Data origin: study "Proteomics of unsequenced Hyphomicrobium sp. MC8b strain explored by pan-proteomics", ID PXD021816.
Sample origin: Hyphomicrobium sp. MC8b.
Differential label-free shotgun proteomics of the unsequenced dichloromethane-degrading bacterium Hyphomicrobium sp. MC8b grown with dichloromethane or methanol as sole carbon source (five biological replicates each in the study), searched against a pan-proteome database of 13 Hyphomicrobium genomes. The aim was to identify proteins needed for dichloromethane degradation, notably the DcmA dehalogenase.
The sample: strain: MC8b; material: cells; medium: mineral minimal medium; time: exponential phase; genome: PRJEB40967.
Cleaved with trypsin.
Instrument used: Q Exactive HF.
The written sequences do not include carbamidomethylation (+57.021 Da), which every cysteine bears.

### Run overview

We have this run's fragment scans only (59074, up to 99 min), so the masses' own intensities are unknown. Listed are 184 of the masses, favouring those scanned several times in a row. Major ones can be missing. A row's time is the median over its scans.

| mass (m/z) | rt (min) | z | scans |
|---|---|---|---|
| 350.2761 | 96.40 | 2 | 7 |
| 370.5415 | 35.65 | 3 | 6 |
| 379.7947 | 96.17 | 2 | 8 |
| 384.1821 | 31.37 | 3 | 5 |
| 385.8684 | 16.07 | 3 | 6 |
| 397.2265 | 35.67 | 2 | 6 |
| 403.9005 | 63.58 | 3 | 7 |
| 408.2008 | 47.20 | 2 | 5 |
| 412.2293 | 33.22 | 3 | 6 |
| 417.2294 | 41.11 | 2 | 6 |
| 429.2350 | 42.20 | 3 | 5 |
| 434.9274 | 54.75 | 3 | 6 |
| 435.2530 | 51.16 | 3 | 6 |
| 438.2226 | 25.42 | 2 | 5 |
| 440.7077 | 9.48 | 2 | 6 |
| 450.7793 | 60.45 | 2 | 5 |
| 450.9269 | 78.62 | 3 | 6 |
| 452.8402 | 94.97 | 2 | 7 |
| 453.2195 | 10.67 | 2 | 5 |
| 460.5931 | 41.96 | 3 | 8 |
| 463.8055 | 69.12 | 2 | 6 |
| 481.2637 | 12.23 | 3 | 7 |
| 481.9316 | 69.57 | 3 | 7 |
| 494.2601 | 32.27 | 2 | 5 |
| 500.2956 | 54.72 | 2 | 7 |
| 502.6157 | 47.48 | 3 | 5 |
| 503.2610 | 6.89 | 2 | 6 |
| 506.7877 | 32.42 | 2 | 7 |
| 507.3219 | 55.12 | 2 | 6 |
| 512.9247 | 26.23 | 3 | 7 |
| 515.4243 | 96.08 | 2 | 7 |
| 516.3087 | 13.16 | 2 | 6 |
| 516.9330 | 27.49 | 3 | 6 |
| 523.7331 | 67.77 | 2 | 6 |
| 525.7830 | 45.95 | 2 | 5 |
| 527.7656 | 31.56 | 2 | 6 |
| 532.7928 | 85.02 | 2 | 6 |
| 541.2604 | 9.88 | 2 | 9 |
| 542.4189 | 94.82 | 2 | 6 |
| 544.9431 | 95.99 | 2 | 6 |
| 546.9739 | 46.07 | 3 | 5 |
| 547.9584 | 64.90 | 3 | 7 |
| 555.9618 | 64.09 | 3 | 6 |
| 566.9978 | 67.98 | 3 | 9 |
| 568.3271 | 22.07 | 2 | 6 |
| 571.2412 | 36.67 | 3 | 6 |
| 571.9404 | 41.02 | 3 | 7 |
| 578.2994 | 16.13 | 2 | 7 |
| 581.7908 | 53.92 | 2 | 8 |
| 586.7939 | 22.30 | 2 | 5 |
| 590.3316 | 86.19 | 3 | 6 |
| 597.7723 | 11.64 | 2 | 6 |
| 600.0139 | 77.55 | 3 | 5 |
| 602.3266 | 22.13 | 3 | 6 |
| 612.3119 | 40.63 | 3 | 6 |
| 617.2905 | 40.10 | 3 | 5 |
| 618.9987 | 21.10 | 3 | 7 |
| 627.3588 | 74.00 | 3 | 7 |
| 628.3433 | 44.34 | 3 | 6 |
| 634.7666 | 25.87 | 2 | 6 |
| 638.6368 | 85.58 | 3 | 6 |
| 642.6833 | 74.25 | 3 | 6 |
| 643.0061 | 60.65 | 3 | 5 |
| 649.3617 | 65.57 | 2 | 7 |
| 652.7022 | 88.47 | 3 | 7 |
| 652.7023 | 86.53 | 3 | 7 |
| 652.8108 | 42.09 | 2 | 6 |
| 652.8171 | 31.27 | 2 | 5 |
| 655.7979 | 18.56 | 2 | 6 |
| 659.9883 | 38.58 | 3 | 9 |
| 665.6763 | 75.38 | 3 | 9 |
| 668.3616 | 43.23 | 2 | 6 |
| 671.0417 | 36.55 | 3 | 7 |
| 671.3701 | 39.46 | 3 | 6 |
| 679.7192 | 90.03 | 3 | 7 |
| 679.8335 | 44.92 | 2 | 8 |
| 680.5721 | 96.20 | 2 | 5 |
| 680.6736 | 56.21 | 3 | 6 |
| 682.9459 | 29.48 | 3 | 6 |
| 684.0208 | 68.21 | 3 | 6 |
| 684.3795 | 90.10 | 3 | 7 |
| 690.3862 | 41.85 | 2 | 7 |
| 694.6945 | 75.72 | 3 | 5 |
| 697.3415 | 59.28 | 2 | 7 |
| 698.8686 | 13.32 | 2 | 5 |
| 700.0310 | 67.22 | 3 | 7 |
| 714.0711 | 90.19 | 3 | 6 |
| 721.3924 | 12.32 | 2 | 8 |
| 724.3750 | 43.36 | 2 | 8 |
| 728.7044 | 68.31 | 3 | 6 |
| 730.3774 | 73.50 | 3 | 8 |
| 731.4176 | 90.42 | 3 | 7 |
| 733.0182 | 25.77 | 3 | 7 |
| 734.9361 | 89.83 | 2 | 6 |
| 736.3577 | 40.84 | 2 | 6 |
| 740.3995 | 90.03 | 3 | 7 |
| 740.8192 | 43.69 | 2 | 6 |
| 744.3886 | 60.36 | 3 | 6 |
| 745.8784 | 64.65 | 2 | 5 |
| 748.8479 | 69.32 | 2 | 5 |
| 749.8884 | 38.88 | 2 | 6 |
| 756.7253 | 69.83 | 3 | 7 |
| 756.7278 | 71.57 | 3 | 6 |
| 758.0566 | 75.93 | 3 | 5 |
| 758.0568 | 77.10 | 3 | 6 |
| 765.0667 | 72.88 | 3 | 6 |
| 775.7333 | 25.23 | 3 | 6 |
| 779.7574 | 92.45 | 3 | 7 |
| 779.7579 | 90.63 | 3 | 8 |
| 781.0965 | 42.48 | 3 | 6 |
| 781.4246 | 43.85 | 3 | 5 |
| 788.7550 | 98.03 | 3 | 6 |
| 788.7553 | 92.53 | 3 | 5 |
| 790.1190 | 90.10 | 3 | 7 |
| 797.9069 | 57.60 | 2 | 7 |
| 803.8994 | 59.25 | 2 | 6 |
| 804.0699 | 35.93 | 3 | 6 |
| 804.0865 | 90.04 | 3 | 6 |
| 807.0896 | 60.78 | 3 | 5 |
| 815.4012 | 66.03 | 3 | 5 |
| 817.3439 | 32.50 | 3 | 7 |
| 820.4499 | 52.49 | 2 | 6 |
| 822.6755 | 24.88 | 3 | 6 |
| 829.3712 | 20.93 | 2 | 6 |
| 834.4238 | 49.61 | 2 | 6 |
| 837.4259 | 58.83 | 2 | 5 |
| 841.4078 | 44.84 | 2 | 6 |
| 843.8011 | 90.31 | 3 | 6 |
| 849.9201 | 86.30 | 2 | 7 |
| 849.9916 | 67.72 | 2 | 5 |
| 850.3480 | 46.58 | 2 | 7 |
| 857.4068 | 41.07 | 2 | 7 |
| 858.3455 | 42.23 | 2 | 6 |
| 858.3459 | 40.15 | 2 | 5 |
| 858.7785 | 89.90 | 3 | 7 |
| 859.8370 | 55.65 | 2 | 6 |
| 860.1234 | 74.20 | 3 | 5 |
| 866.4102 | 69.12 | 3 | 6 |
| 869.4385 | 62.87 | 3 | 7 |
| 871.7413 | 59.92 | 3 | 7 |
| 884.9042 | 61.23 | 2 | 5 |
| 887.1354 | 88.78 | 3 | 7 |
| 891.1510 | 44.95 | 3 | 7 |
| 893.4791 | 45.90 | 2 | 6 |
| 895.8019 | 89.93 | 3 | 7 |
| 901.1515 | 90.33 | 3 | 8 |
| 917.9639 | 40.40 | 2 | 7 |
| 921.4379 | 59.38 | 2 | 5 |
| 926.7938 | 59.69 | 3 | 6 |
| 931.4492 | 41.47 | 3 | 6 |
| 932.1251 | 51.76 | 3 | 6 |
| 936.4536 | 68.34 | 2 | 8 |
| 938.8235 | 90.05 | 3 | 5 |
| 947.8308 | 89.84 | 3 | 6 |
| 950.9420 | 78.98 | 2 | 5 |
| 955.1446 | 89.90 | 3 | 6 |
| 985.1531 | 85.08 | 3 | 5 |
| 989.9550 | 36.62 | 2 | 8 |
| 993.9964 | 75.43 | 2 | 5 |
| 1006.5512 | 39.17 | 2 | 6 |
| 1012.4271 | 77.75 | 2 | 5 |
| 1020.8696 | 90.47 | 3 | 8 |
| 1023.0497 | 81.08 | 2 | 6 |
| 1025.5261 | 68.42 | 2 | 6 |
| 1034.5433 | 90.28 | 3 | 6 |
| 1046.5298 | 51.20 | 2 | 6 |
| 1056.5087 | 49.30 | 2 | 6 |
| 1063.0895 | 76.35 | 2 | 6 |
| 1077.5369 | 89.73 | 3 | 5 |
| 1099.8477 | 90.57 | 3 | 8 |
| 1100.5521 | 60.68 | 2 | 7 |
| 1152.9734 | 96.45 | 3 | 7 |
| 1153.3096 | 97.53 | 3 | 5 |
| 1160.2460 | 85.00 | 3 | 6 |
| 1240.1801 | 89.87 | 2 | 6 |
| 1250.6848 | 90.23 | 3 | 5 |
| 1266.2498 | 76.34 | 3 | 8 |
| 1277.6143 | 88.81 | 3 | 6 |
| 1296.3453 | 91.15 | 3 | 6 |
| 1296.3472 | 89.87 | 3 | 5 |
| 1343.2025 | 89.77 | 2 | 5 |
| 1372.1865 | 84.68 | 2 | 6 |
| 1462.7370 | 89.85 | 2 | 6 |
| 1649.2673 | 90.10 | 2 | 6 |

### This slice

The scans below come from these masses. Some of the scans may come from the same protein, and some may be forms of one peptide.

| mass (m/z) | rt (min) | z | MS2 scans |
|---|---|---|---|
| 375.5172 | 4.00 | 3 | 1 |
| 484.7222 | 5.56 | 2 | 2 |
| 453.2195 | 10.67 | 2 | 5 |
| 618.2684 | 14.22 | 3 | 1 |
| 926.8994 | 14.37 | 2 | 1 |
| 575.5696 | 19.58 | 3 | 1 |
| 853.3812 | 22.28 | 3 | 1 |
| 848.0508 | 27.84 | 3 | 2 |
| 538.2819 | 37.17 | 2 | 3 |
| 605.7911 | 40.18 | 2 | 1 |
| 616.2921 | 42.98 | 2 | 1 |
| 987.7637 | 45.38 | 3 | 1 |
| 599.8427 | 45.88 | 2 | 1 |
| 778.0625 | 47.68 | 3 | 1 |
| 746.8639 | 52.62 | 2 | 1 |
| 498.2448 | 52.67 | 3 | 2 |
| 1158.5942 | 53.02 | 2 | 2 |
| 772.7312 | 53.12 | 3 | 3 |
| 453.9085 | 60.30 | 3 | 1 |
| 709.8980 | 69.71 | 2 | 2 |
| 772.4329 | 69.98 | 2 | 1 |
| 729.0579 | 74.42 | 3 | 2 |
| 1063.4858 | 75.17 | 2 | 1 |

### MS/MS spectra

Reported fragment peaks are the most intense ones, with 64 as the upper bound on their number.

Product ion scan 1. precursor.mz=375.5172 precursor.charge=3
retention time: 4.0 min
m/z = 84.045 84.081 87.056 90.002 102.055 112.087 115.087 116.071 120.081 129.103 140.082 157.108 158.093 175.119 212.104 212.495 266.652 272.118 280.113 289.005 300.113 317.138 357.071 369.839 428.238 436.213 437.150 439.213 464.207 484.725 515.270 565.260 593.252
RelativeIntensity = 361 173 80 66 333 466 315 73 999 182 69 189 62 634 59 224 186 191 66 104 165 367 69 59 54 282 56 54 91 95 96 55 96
Peptide: RCFESNRR (secure, 99%)
Protein: Cysteine rich repeat-containing protein (SAMN04488557_0188, A0A1I7MTW3, Hyphomicrobium facile)
Fragment annotation: 175.12 -> y1; 266.65 -> y4++; 484.73 -> y7++; 317.14 -> b2; 464.21 -> b3; 593.25 -> b4; 157.11 -> y1-H2O; 158.09 -> y1-NH3; 428.24 -> y3-NH3; 515.27 -> y4-NH3; 300.11 -> b2-NH3; 436.21 -> a3; 565.26 -> a4; 369.84 -> prec-NH3+++; 437.15 -> CFE internal; 84.05 -> imm(E-H2O); 87.06 -> imm(N); 102.06 -> imm(E); 112.09 -> imm(R-NH3); 120.08 -> imm(F)

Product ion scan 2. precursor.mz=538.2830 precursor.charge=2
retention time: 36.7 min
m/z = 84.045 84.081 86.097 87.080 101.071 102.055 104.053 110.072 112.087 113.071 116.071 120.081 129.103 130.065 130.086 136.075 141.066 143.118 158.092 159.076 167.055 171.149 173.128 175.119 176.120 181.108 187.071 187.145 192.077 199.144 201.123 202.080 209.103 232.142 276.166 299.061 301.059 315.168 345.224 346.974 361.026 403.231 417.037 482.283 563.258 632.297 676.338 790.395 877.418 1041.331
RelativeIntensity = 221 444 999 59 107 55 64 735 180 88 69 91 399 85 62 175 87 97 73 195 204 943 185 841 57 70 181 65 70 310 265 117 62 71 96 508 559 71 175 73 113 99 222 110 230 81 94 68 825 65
Peptide: VVSNLCLDR (probable, 95%)
Protein: RNA polymerase, sigma-24 subunit, RpoE (SAMN04488557_4195, A0A1I7NX15, Hyphomicrobium facile)
Fragment annotation: 175.12 -> y1; 403.23 -> y3; 563.26 -> y4; 676.34 -> y5; 790.40 -> y6; 877.42 -> y7; 199.14 -> b2; 158.09 -> y1-NH3; 171.15 -> a2; 202.08 -> SN internal; 315.17 -> SNL internal; 86.10 -> imm(L/I); 112.09 -> imm(R-NH3); 176.12 -> y1 M+1

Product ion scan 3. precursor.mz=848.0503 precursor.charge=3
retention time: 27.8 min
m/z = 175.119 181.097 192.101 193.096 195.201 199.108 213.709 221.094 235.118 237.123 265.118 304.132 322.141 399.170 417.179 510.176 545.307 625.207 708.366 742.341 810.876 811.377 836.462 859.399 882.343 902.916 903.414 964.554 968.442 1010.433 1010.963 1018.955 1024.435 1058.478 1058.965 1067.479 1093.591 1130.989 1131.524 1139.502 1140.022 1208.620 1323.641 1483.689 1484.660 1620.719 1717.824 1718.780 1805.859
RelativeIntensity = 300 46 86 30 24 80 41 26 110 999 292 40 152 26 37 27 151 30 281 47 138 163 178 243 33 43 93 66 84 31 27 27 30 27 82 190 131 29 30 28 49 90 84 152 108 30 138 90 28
Peptide: TYGSPTMSPHCDDEKKYGVVDR (secure, 99%)
Protein: Phosphomannomutase / phosphoglucomutase (SAMN04488557_4163, A0A1I7NWU2, Hyphomicrobium facile)
Fragment annotation: 175.12 -> y1; 545.31 -> y5; 708.37 -> y6; 836.46 -> y7; 964.55 -> y8; 1093.59 -> y9; 1208.62 -> y10; 1323.64 -> y11; 1483.69 -> y12; 742.34 -> y12++; 1620.72 -> y13; 810.88 -> y13++; 1717.82 -> y14; 859.40 -> y14++; 902.92 -> y15++; 968.44 -> y16++; 1018.96 -> y17++; 1067.48 -> y18++; 1139.50 -> y20++; 265.12 -> b2; 322.14 -> b3; 1010.43 -> y17-NH3++; 1058.48 -> y18-H2O++; 1058.97 -> y18-NH3++; 1130.99 -> y20-NH3++; 304.13 -> b3-H2O; 237.12 -> a2; 181.10 -> PT-H2O internal; 193.10 -> YG-CO internal; 199.11 -> PT internal; 221.09 -> YG internal; 235.12 -> PH internal; 417.18 -> SPTM internal; 510.18 -> PHCD internal; 811.38 -> y13++ M+1; 903.41 -> y15++ M+1

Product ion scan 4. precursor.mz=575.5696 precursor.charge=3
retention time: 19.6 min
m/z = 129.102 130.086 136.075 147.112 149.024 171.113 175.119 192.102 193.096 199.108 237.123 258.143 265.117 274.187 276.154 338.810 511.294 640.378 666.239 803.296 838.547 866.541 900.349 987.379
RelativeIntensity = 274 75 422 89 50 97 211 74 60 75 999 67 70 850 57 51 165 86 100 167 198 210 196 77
Compared with scan 3, this peptide measures about 817.44 Da lighter. Recurring here: that scan's b2. Moved by the same mass: scan 3's y8 to 147.11 (y1 here), y9 to 276.15 (y2 here), y12 to 666.24 (y5 here), y13 to 803.30 (y6 here).
Peptide: TYGSPTMSPHCDDEK (secure, 99%)
Protein: Phosphomannomutase / phosphoglucomutase (SAMN04488557_4163, A0A1I7NWU2, Hyphomicrobium facile)
Fragment annotation: 147.11 -> y1; 276.15 -> y2; 666.24 -> y5; 803.30 -> y6; 900.35 -> y7; 987.38 -> y8; 265.12 -> b2; 129.10 -> y1-H2O; 130.09 -> y1-NH3; 258.14 -> y2-H2O; 237.12 -> a2; 171.11 -> PT-CO internal; 199.11 -> PT internal; 136.08 -> imm(Y)

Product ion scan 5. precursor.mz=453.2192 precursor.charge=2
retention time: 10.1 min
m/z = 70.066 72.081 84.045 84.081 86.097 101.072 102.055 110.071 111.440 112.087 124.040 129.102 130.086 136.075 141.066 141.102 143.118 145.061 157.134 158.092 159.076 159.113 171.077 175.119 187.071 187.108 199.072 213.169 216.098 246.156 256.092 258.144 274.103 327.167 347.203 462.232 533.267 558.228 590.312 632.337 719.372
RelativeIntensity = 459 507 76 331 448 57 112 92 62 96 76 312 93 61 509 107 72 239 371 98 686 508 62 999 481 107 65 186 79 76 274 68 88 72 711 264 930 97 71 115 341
Peptide: GESVADTAR (secure, 99%)
Protein: Ornithine carbamoyltransferase (HYPDE_22633, N0AZX4, Hyphomicrobium denitrificans)
Fragment annotation: 175.12 -> y1; 246.16 -> y2; 347.20 -> y3; 462.23 -> y4; 533.27 -> y5; 632.34 -> y6; 719.37 -> y7; 187.07 -> b2; 274.10 -> b3; 158.09 -> y1-NH3; 256.09 -> b3-H2O; 159.08 -> a2; 159.11 -> SV-CO internal; 187.11 -> SV internal; 258.14 -> SVA internal; 72.08 -> imm(V); 84.05 -> imm(E-H2O); 102.06 -> imm(E); 112.09 -> imm(R-NH3)

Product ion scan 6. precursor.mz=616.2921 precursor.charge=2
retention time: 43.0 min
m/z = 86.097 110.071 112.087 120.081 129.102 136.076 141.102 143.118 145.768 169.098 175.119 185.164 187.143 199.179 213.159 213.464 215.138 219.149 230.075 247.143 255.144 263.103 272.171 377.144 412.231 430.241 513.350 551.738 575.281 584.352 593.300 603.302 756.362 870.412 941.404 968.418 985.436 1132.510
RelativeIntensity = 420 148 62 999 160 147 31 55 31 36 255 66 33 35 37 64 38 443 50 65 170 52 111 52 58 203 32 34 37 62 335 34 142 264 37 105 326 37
Peptide: VFDNYYGTPR (secure, 99%)
Fragment annotation: 175.12 -> y1; 272.17 -> y2; 430.24 -> y4; 593.30 -> y5; 756.36 -> y6; 870.41 -> y7; 985.44 -> y8; 1132.51 -> y9; 247.14 -> b2; 255.14 -> y2-NH3; 412.23 -> y4-H2O; 968.42 -> y8-NH3; 219.15 -> a2; 230.08 -> DN internal; 263.10 -> FD internal; 377.14 -> FDN internal; 112.09 -> imm(R-NH3); 120.08 -> imm(F); 136.08 -> imm(Y)

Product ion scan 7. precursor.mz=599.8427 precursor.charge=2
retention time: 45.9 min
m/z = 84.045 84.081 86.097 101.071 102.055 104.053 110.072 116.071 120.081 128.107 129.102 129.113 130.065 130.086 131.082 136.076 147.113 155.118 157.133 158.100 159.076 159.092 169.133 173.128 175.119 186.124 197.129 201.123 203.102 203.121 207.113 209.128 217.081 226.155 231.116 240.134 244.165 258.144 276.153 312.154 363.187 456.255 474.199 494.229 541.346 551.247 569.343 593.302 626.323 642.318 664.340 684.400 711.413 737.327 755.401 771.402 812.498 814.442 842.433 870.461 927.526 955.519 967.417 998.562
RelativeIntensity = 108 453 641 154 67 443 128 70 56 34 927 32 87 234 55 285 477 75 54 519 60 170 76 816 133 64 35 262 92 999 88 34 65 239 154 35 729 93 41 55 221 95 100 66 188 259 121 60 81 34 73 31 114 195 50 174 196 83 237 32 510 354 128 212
Peptide: TVADLRDALPK (favoured, 80%); SIADLRDALPK (outside chance, 15%)
Protein: Phosphomannomutase / phosphoglucomutase (SAMN04488557_4163, A0A1I7NWU2, Hyphomicrobium facile), if the peptide is right
Fragment annotation (best match): 147.11 -> y1; 244.17 -> y2; 812.50 -> y7; 927.53 -> y8; 998.56 -> y9; 201.12 -> b2; 771.40 -> b7; 842.43 -> b8; 955.52 -> b9; 129.10 -> y1-H2O; 130.09 -> y1-NH3; 226.16 -> y2-H2O; 173.13 -> a2; 814.44 -> a8; 456.26 -> ADLR internal; 84.08 -> imm(K-NH3); 86.10 -> imm(L/I); 129.11 -> imm(R)

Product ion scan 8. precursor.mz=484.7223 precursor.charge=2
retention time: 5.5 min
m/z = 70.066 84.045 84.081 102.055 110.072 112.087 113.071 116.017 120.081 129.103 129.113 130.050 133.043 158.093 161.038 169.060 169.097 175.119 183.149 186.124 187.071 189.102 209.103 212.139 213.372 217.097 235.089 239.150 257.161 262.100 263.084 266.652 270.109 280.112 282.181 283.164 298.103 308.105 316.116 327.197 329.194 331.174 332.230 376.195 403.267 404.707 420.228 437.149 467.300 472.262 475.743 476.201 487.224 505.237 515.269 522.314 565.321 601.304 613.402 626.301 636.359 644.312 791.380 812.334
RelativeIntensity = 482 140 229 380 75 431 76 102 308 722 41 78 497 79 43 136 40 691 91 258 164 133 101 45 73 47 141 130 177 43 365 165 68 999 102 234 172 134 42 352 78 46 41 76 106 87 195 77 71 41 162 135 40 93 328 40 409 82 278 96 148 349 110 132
Against scan 1, this peptide measures about 156.10 Da lighter. Recurring here: scan 1's y1 and y4++. Shifted by that mass: scan 1's b3 to 308.11 (b2 here), b4 to 437.15 (b3 here).
Peptide: CFESNRR (uncertain, 50%)
Fragment annotation: 175.12 -> y1; 266.65 -> y4++; 331.17 -> y5++; 404.71 -> y6++; 308.11 -> b2; 437.15 -> b3; 158.09 -> y1-NH3; 515.27 -> y4-NH3; 644.31 -> y5-NH3; 791.38 -> y6-NH3; 133.04 -> a1; 280.11 -> a2; 487.22 -> ESNR internal; 84.05 -> imm(E-H2O); 102.06 -> imm(E); 112.09 -> imm(R-NH3); 120.08 -> imm(F); 129.11 -> imm(R)

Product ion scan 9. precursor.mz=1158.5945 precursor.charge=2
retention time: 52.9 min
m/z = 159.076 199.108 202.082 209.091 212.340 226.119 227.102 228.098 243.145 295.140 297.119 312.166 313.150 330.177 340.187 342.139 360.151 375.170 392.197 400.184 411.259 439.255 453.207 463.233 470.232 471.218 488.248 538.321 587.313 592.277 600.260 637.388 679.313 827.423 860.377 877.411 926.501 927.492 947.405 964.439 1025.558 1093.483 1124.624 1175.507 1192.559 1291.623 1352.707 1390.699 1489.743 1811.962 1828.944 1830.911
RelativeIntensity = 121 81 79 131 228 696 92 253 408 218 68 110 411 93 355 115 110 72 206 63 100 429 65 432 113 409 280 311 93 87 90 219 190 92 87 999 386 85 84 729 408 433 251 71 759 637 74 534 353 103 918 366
Peptide: ASSNKPELVVVVESPTSEANMK (secure, 99%)
Protein: Phosphomannomutase / phosphoglucomutase (SAMN04488557_4163, A0A1I7NWU2, Hyphomicrobium facile)
Fragment annotation: 392.20 -> y3; 463.23 -> y4; 592.28 -> y5; 679.31 -> y6; 877.41 -> y8; 964.44 -> y9; 1093.48 -> y10; 1192.56 -> y11; 1291.62 -> y12; 1390.70 -> y13; 1489.74 -> y14; 1828.94 -> y17; 159.08 -> b2; 360.15 -> b4; 488.25 -> b5; 827.42 -> b8; 926.50 -> b9; 1025.56 -> b10; 1124.62 -> b11; 927.49 -> b18++; 375.17 -> y3-NH3; 860.38 -> y8-NH3; 947.41 -> y9-NH3; 1175.51 -> y11-NH3; 228.10 -> b3-H2O; 342.14 -> b4-H2O; 470.23 -> b5-H2O; 471.22 -> b5-NH3; 199.11 -> PT internal; 202.08 -> SN internal; 209.09 -> PE-H2O internal; 227.10 -> PE internal; 243.15 -> NK internal; 312.17 -> SNK-H2O internal; 330.18 -> SNK internal; 340.19 -> PEL internal; 439.26 -> PELV internal; 538.32 -> PELVV internal; 600.26 -> PTSEAN internal; 637.39 -> PELVVV internal

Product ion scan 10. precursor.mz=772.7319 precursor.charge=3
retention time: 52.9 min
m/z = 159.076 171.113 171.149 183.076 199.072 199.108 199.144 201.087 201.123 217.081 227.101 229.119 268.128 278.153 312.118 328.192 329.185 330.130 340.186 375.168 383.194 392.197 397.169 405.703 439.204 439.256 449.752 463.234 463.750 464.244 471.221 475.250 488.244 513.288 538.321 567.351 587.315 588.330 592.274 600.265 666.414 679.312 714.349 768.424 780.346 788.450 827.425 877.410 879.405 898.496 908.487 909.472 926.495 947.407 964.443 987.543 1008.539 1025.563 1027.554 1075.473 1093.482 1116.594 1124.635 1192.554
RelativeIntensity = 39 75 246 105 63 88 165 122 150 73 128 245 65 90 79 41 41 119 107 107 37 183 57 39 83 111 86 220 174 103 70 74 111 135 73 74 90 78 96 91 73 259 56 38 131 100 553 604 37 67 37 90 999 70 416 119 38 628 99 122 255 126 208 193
Same neutral mass as scan 9, at another charge and at about the same time. The peaks in common include that scan's y3, y4, y5, y6, y8, y9, y10 and y11.
Peptide: ASSNKPELVVVVESPTSEANMK (secure, 99%)
Protein: Phosphomannomutase / phosphoglucomutase (SAMN04488557_4163, A0A1I7NWU2, Hyphomicrobium facile)
Fragment annotation: 278.15 -> y2; 392.20 -> y3; 463.23 -> y4; 592.27 -> y5; 679.31 -> y6; 877.41 -> y8; 439.20 -> y8++; 964.44 -> y9; 1093.48 -> y10; 1192.55 -> y11; 159.08 -> b2; 488.24 -> b5; 714.35 -> b7; 827.43 -> b8; 926.50 -> b9; 463.75 -> b9++; 1025.56 -> b10; 513.29 -> b10++; 1124.64 -> b11; 375.17 -> y3-NH3; 947.41 -> y9-NH3; 1075.47 -> y10-H2O; 471.22 -> b5-NH3; 405.70 -> b8-NH3++; 908.49 -> b9-H2O; 909.47 -> b9-NH3; 1008.54 -> b10-NH3; 898.50 -> a9; 171.11 -> PT-CO internal; 171.15 -> VV-CO internal; 183.08 -> EA-H2O internal; 199.07 -> ES-H2O internal; 199.11 -> PT internal; 199.14 -> VV internal; 201.09 -> EA internal; 201.12 -> VE-CO internal; 217.08 -> ES internal; 227.10 -> PE internal; 229.12 -> VE internal; 340.19 -> PEL internal; 439.26 -> PELV internal; 538.32 -> PELVV internal; 600.27 -> PTSEAN internal

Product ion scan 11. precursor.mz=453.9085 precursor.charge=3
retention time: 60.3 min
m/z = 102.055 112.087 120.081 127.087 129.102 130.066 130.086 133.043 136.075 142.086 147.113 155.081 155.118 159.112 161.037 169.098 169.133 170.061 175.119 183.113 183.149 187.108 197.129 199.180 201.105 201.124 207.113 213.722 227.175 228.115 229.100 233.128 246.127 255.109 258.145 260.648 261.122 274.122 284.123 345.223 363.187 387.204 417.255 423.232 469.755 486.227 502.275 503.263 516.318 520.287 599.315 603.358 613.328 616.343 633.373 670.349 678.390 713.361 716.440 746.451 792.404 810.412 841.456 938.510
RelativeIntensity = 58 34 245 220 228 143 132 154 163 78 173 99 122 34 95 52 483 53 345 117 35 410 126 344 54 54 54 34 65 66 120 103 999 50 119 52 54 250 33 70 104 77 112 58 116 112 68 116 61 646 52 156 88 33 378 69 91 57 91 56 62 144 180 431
Peptide: no reliable match

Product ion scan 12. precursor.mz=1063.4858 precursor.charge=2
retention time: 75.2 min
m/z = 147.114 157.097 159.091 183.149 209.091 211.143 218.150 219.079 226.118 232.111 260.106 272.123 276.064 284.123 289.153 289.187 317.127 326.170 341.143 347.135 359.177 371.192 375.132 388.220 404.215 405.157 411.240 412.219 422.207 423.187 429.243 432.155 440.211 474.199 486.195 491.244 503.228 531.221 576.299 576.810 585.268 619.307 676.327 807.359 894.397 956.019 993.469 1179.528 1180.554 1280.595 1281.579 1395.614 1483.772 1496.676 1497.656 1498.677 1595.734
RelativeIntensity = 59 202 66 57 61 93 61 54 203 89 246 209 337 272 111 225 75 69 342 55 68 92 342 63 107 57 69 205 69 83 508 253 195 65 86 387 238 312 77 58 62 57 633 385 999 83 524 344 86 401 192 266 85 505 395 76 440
Peptide: not identified

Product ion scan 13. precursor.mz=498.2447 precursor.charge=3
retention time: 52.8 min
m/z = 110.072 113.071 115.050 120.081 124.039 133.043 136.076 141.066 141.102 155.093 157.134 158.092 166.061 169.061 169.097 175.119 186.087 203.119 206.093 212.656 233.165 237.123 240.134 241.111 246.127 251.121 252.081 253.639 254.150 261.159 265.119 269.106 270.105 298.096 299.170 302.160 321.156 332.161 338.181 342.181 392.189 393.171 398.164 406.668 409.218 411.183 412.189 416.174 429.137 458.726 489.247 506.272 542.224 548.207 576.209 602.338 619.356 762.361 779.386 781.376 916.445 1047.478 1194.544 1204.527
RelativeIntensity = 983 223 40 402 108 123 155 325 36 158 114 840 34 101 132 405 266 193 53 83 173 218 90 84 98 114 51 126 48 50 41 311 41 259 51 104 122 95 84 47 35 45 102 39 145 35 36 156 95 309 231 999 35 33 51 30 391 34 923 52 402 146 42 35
Peptide: NAIFMHCLPAYR (secure, 99%)
Protein: Ornithine carbamoyltransferase (HYPDE_22633, N0AZX4, Hyphomicrobium denitrificans)
Fragment annotation: 175.12 -> y1; 338.18 -> y2; 409.22 -> y3; 506.27 -> y4; 253.64 -> y4++; 619.36 -> y5; 779.39 -> y6; 916.45 -> y7; 458.73 -> y7++; 1047.48 -> y8; 1194.54 -> y9; 186.09 -> b2; 299.17 -> b3; 321.16 -> y2-NH3; 392.19 -> y3-NH3; 489.25 -> y4-NH3; 762.36 -> y6-NH3; 169.06 -> b2-NH3; 158.09 -> a2; 141.10 -> PA-CO internal; 169.10 -> PA internal; 233.17 -> IF-CO internal; 241.11 -> MH-CO internal; 261.16 -> IF internal; 269.11 -> MH internal; 298.10 -> HC internal; 332.16 -> PAY internal; 411.18 -> HCL internal; 416.17 -> FMH internal; 429.14 -> MHC internal; 542.22 -> MHCL internal; 576.21 -> FMHC internal; 110.07 -> imm(H); 120.08 -> imm(F); 133.04 -> imm(C(cam)); 136.08 -> imm(Y)

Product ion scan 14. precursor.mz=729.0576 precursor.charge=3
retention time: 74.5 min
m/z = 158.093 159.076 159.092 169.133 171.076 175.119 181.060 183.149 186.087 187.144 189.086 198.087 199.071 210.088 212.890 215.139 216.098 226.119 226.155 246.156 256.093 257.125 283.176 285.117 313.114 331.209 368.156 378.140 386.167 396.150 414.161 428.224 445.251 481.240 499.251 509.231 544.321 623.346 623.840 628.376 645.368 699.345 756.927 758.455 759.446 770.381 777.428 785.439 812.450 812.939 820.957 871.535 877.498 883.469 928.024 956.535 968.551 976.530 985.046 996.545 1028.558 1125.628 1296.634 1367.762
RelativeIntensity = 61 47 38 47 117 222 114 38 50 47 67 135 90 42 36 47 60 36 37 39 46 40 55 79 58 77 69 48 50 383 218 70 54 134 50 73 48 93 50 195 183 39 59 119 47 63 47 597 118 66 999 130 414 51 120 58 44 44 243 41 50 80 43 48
Peptide: ESGGHVAGQAIRELITVNGVR, carrying a sodium ion in place of a proton (+21.982 Da) at an undetermined site (probable, 90%)
Protein: Phosphomannomutase / phosphoglucomutase (SAMN04488557_4163, A0A1I7NWU2, Hyphomicrobium facile)
Fragment annotation: 175.12 -> y1; 331.21 -> y3; 445.25 -> y4; 544.32 -> y5; 645.37 -> y6; 758.46 -> y7; 871.54 -> y8; 928.02 -> y17++; 956.54 -> y18++; 985.05 -> y19++; 1028.56 -> y20++; 158.09 -> y1-NH3; 428.22 -> y4-NH3; 976.53 -> y19-NH3++; 199.07 -> b2-H2O; 256.09 -> b3-H2O; 313.11 -> b4-H2O; 189.09 -> a2; 257.13 -> AGQ internal

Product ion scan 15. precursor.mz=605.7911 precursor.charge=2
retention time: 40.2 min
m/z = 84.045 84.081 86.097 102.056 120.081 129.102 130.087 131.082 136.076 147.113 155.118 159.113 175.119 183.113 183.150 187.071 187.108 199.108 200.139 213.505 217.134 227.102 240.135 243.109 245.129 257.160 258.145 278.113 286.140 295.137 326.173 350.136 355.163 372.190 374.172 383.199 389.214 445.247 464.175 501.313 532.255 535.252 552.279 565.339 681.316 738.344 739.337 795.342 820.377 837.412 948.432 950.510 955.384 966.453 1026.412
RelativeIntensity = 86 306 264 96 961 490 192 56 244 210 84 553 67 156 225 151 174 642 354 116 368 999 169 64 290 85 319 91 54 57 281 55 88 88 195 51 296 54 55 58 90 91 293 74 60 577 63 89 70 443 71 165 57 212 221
Peptide: FPEVGEYNQK (secure, 99%)
Protein: Phosphomannomutase / phosphoglucomutase (SAMN04488557_4163, A0A1I7NWU2, Hyphomicrobium facile)
Fragment annotation: 147.11 -> y1; 389.21 -> y3; 552.28 -> y4; 681.32 -> y5; 738.34 -> y6; 837.41 -> y7; 966.45 -> y8; 532.26 -> y9++; 245.13 -> b2; 374.17 -> b3; 129.10 -> y1-H2O; 130.09 -> y1-NH3; 257.16 -> y2-H2O; 258.15 -> y2-NH3; 372.19 -> y3-NH3; 535.25 -> y4-NH3; 820.38 -> y7-NH3; 217.13 -> a2; 187.07 -> GE internal; 199.11 -> PE-CO internal; 227.10 -> PE internal; 243.11 -> NQ internal; 278.11 -> YN internal; 286.14 -> EVG internal; 326.17 -> PEV internal; 350.14 -> GEY internal; 464.18 -> GEYN internal; 84.05 -> imm(E-H2O); 84.08 -> imm(K-NH3); 102.06 -> imm(E); 120.08 -> imm(F); 136.08 -> imm(Y)

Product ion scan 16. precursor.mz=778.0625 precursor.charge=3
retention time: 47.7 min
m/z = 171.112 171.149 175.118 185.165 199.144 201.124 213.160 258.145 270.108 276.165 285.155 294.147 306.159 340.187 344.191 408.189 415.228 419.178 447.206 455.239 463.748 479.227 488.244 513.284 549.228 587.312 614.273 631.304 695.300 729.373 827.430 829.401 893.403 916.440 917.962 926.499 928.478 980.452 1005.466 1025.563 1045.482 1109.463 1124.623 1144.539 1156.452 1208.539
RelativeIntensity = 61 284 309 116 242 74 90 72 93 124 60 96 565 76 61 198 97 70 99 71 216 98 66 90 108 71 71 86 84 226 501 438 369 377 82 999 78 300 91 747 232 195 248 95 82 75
Compared with scan 9, the neutral mass is about 15.99 Da heavier. Shared peaks include that scan's b5, b8, b9, b10 and b11. Moved by the same mass: that scan's y3 to 408.19, y4 to 479.23, y6 to 695.30, y8 to 893.40, y10 to 1109.46.
Peptide: ASSNKPELVVVVESPTSEANM[+15.9949]K (secure, 99%)
Protein: Phosphomannomutase / phosphoglucomutase (SAMN04488557_4163, A0A1I7NWU2, Hyphomicrobium facile)
Fragment annotation: 294.15 -> y2; 408.19 -> y3; 479.23 -> y4; 695.30 -> y6; 893.40 -> y8; 447.21 -> y8++; 1109.46 -> y10; 1208.54 -> y11; 488.24 -> b5; 827.43 -> b8; 926.50 -> b9; 463.75 -> b9++; 1025.56 -> b10; 513.28 -> b10++; 1124.62 -> b11; 344.19 -> y3-CH4SO; 415.23 -> y4-CH4SO; 631.30 -> y6-CH4SO; 829.40 -> y8-CH4SO; 916.44 -> y9-CH4SO; 1045.48 -> y10-CH4SO; 1144.54 -> y11-CH4SO; 455.24 -> b9-NH3++; 171.15 -> VV-CO internal; 185.17 -> LV-CO internal; 199.14 -> VV internal; 213.16 -> LV internal; 340.19 -> PEL internal

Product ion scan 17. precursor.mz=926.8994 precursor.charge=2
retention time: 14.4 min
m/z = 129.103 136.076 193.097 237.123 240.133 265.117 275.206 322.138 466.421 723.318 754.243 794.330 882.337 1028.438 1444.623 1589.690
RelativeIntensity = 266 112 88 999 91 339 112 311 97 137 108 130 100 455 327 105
Compared with scan 4, this peptide measures about 128.10 Da heavier. Shared peaks include scan 4's b2. Moved by the same mass: that scan's y1 to 275.21 (y2 here), y5 to 794.33 (y6 here), y7 to 1028.44 (y8 here).
Peptide: TYGSPTMSPHCDDEKK (probable, 90%)
Protein: Phosphomannomutase / phosphoglucomutase (SAMN04488557_4163, A0A1I7NWU2, Hyphomicrobium facile)
Fragment annotation: 275.21 -> y2; 794.33 -> y6; 1028.44 -> y8; 1444.62 -> y12; 265.12 -> b2; 322.14 -> b3; 129.10 -> y1-H2O; 237.12 -> a2; 754.24 -> PHCDDE internal; 136.08 -> imm(Y)

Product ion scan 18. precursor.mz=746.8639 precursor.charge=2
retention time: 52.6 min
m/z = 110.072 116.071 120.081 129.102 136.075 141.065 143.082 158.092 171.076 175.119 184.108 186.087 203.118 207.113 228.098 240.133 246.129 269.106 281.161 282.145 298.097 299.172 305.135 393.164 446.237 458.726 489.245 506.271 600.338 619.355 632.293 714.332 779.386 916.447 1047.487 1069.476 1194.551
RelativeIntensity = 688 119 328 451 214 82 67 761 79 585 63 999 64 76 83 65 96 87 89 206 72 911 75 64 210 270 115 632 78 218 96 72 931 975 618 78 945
The same neutral mass as scan 13, in a different charge state and at about the same time. The peaks in common include that scan's y1, y4, y5, y6, y7, y7++, y8 and y9.
Peptide: NAIFMHCLPAYR (secure, 99%)
Protein: Ornithine carbamoyltransferase (HYPDE_22633, N0AZX4, Hyphomicrobium denitrificans)
Fragment annotation: 175.12 -> y1; 506.27 -> y4; 619.36 -> y5; 779.39 -> y6; 916.45 -> y7; 458.73 -> y7++; 1047.49 -> y8; 1194.55 -> y9; 186.09 -> b2; 299.17 -> b3; 446.24 -> b4; 714.33 -> b6; 489.25 -> y4-NH3; 281.16 -> b3-H2O; 282.15 -> b3-NH3; 158.09 -> a2; 269.11 -> MH internal; 298.10 -> HC internal; 110.07 -> imm(H); 120.08 -> imm(F); 136.08 -> imm(Y)

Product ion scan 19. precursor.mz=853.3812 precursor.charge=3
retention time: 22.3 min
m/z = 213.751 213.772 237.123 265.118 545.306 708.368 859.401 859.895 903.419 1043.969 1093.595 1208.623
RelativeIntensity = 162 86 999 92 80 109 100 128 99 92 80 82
Against scan 3, the neutral mass is about 15.99 Da heavier. The peaks in common include that scan's b2, y5, y6, y9, y10 and y14++.
Peptide: TYGSPTM[+15.9949]SPHCDDEKKYGVVDR (probable, 90%)
Protein: Phosphomannomutase / phosphoglucomutase (SAMN04488557_4163, A0A1I7NWU2, Hyphomicrobium facile)
Fragment annotation: 545.31 -> y5; 708.37 -> y6; 1093.60 -> y9; 1208.62 -> y10; 859.40 -> y14++; 265.12 -> b2; 237.12 -> a2; 859.90 -> y14++ M+1

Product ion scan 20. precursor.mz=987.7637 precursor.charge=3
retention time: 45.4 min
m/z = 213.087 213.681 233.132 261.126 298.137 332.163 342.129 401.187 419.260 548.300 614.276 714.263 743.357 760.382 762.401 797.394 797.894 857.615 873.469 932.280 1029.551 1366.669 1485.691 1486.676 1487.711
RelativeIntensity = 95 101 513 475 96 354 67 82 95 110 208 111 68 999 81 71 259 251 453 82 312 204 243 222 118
Peptide: unassigned

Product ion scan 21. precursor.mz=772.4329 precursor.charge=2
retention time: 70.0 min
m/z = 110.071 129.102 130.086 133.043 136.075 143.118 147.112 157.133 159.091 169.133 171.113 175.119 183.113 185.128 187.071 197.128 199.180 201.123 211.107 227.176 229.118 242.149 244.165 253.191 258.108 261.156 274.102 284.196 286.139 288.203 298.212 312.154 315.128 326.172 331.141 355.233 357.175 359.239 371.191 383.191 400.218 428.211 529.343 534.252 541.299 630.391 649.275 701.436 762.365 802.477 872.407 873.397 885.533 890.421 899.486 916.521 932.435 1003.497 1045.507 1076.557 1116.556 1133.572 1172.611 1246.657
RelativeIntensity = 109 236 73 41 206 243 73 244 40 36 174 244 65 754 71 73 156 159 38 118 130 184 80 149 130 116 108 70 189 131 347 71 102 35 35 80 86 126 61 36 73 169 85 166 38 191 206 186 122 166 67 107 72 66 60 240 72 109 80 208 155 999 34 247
Peptide: LALLGCNTATAVALR (secure, 99%)
Protein: Glutamate racemase (SAMN04488557_3441, A0A1I7NTQ0, Hyphomicrobium facile)
Fragment annotation: 175.12 -> y1; 288.20 -> y2; 359.24 -> y3; 529.34 -> y5; 630.39 -> y6; 701.44 -> y7; 802.48 -> y8; 916.52 -> y9; 1076.56 -> y10; 1133.57 -> y11; 1246.66 -> y12; 185.13 -> b2; 298.21 -> b3; 899.49 -> y9-NH3; 1116.56 -> y11-NH3; 157.13 -> a2; 199.18 -> LL-CO internal; 227.18 -> LL internal; 242.15 -> AVA internal; 284.20 -> LLG internal; 331.14 -> LGC internal; 355.23 -> ALLG internal; 133.04 -> imm(C(cam))
Probable second peptide in the scan: GIDAALLQLDGTDNK, charge 2, m/z 772.40; its peaks: 147.11 -> y1; 171.11 -> b2; 261.16 -> y2; 286.14 -> b3; 357.18 -> b4; 428.21 -> b5; 534.25 -> y5; 541.30 -> b6; 649.28 -> y6; 762.37 -> y7; 890.42 -> y8; 1003.50 -> y9

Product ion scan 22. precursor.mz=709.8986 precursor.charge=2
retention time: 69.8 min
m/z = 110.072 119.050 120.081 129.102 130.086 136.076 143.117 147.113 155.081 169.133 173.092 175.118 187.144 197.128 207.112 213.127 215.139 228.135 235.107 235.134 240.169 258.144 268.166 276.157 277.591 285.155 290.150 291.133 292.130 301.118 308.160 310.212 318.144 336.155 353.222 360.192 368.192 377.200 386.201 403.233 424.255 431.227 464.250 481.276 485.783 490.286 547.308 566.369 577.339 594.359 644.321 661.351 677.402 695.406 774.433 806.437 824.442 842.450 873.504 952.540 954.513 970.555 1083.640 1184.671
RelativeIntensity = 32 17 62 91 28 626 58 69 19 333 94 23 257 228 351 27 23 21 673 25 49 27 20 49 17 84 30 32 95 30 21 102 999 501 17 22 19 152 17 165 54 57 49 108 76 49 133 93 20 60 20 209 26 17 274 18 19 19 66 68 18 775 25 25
Peptide: YATIPVINGLTEK (secure, 99%)
Protein: a variant or close relative of Ornithine carbamoyltransferase (HYPDE_22633, N0AZX4, Hyphomicrobium denitrificans)
Fragment annotation: 147.11 -> y1; 276.16 -> y2; 377.20 -> y3; 490.29 -> y4; 547.31 -> y5; 661.35 -> y6; 774.43 -> y7; 873.50 -> y8; 970.56 -> y9; 485.78 -> y9++; 1083.64 -> y10; 235.11 -> b2; 336.16 -> b3; 129.10 -> y1-H2O; 130.09 -> y1-NH3; 258.14 -> y2-H2O; 644.32 -> y6-NH3; 952.54 -> y9-H2O; 318.14 -> b3-H2O; 431.23 -> b4-H2O; 207.11 -> a2; 308.16 -> a3; 155.08 -> AT-H2O internal; 169.13 -> PV-CO internal; 173.09 -> AT internal; 187.14 -> TI-CO internal; 197.13 -> PV internal; 215.14 -> TI internal; 228.14 -> IN internal; 285.16 -> ING internal; 310.21 -> IPV internal; 386.20 -> NGLT internal; 424.26 -> PVIN internal; 481.28 -> PVING internal; 594.36 -> PVINGL internal; 136.08 -> imm(Y)

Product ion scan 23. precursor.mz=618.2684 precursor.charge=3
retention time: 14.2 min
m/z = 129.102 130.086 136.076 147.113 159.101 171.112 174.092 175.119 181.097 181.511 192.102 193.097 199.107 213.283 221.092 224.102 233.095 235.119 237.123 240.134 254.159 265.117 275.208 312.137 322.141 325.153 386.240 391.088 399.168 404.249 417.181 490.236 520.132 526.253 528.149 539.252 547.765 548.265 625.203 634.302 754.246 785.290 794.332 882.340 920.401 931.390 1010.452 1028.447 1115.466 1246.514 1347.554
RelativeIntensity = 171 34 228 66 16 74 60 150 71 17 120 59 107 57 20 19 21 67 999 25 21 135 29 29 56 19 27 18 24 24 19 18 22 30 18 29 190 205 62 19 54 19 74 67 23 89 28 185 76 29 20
Same neutral mass as scan 17, in a different charge state and at about the same time. Shared peaks include that scan's b2, b3, y2, y6 and y8.
Peptide: TYGSPTMSPHCDDEKK (secure, 99%)
Protein: Phosphomannomutase / phosphoglucomutase (SAMN04488557_4163, A0A1I7NWU2, Hyphomicrobium facile)
Fragment annotation: 147.11 -> y1; 275.21 -> y2; 404.25 -> y3; 634.30 -> y5; 794.33 -> y6; 931.39 -> y7; 1028.45 -> y8; 1115.47 -> y9; 1246.51 -> y10; 1347.55 -> y11; 265.12 -> b2; 322.14 -> b3; 129.10 -> y1-H2O; 130.09 -> y1-NH3; 386.24 -> y3-H2O; 237.12 -> a2; 171.11 -> PT-CO internal; 181.10 -> PT-H2O internal; 193.10 -> YG-CO internal; 199.11 -> PT internal; 221.09 -> YG internal; 233.10 -> TM internal; 235.12 -> PH internal; 391.09 -> CDD internal; 417.18 -> SPTM internal; 520.13 -> CDDE internal; 528.15 -> HCDD internal; 625.20 -> PHCDD internal; 754.25 -> PHCDDE internal; 136.08 -> imm(Y)

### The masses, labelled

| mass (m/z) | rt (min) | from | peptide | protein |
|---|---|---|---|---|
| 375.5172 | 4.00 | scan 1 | RCFESNRR | Cysteine rich repeat-containing protein (A0A1I7MTW3) |
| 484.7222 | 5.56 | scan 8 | CFESNRR (uncertain) | - |
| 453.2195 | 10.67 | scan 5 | GESVADTAR | Ornithine carbamoyltransferase (N0AZX4) |
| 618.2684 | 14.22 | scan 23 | TYGSPTMSPHCDDEKK | Phosphomannomutase / phosphoglucomutase (A0A1I7NWU2) |
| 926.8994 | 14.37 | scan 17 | TYGSPTMSPHCDDEKK | Phosphomannomutase / phosphoglucomutase (A0A1I7NWU2) |
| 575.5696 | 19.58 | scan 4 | TYGSPTMSPHCDDEK | Phosphomannomutase / phosphoglucomutase (A0A1I7NWU2) |
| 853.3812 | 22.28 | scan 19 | TYGSPTM[+15.9949]SPHCDDEKKYGVVDR | Phosphomannomutase / phosphoglucomutase (A0A1I7NWU2) |
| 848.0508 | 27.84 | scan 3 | TYGSPTMSPHCDDEKKYGVVDR | Phosphomannomutase / phosphoglucomutase (A0A1I7NWU2) |
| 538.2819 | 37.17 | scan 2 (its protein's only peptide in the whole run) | VVSNLCLDR | RNA polymerase, sigma-24 subunit, RpoE (A0A1I7NX15) (rests on one peptide) |
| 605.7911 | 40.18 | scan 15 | FPEVGEYNQK | Phosphomannomutase / phosphoglucomutase (A0A1I7NWU2) |
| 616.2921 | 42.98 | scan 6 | VFDNYYGTPR | - |
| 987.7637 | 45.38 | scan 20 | not assigned | - |
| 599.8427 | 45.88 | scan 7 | TVADLRDALPK (uncertain) | Phosphomannomutase / phosphoglucomutase (A0A1I7NWU2), if the peptide is right |
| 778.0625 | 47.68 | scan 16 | ASSNKPELVVVVESPTSEANM[+15.9949]K | Phosphomannomutase / phosphoglucomutase (A0A1I7NWU2) |
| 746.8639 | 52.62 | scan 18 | NAIFMHCLPAYR | Ornithine carbamoyltransferase (N0AZX4) |
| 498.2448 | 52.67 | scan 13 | NAIFMHCLPAYR | Ornithine carbamoyltransferase (N0AZX4) |
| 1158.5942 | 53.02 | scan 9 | ASSNKPELVVVVESPTSEANMK | Phosphomannomutase / phosphoglucomutase (A0A1I7NWU2) |
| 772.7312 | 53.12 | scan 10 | ASSNKPELVVVVESPTSEANMK | Phosphomannomutase / phosphoglucomutase (A0A1I7NWU2) |
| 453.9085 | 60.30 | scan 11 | not assigned | - |
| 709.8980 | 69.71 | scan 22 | YATIPVINGLTEK | a variant or close relative of Ornithine carbamoyltransferase (N0AZX4) |
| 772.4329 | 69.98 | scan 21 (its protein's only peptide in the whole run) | LALLGCNTATAVALR | Glutamate racemase (A0A1I7NTQ0) (rests on one peptide) |
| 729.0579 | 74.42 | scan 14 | ESGGHVAGQAIRELITVNGVR and a sodium ion in place of a proton (+21.982 Da), position not fixed by the fragments | Phosphomannomutase / phosphoglucomutase (A0A1I7NWU2) |
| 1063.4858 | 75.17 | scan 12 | not assigned | - |

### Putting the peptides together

- Scans 3, 4, 9, 10, 14, 15, 16, 17, 19 and 23: 6 peptides of Phosphomannomutase / phosphoglucomutase (SAMN04488557_4163, A0A1I7NWU2, Hyphomicrobium facile). These scans cover residues 391-412, 422-442, 455-476 and 489-498 of its 501 residues. Scan 7 may belong here too.
- Scans 5, 13, 18 and 22: 3 peptides of Ornithine carbamoyltransferase (HYPDE_22633, N0AZX4, Hyphomicrobium denitrificans) or of its close relatives.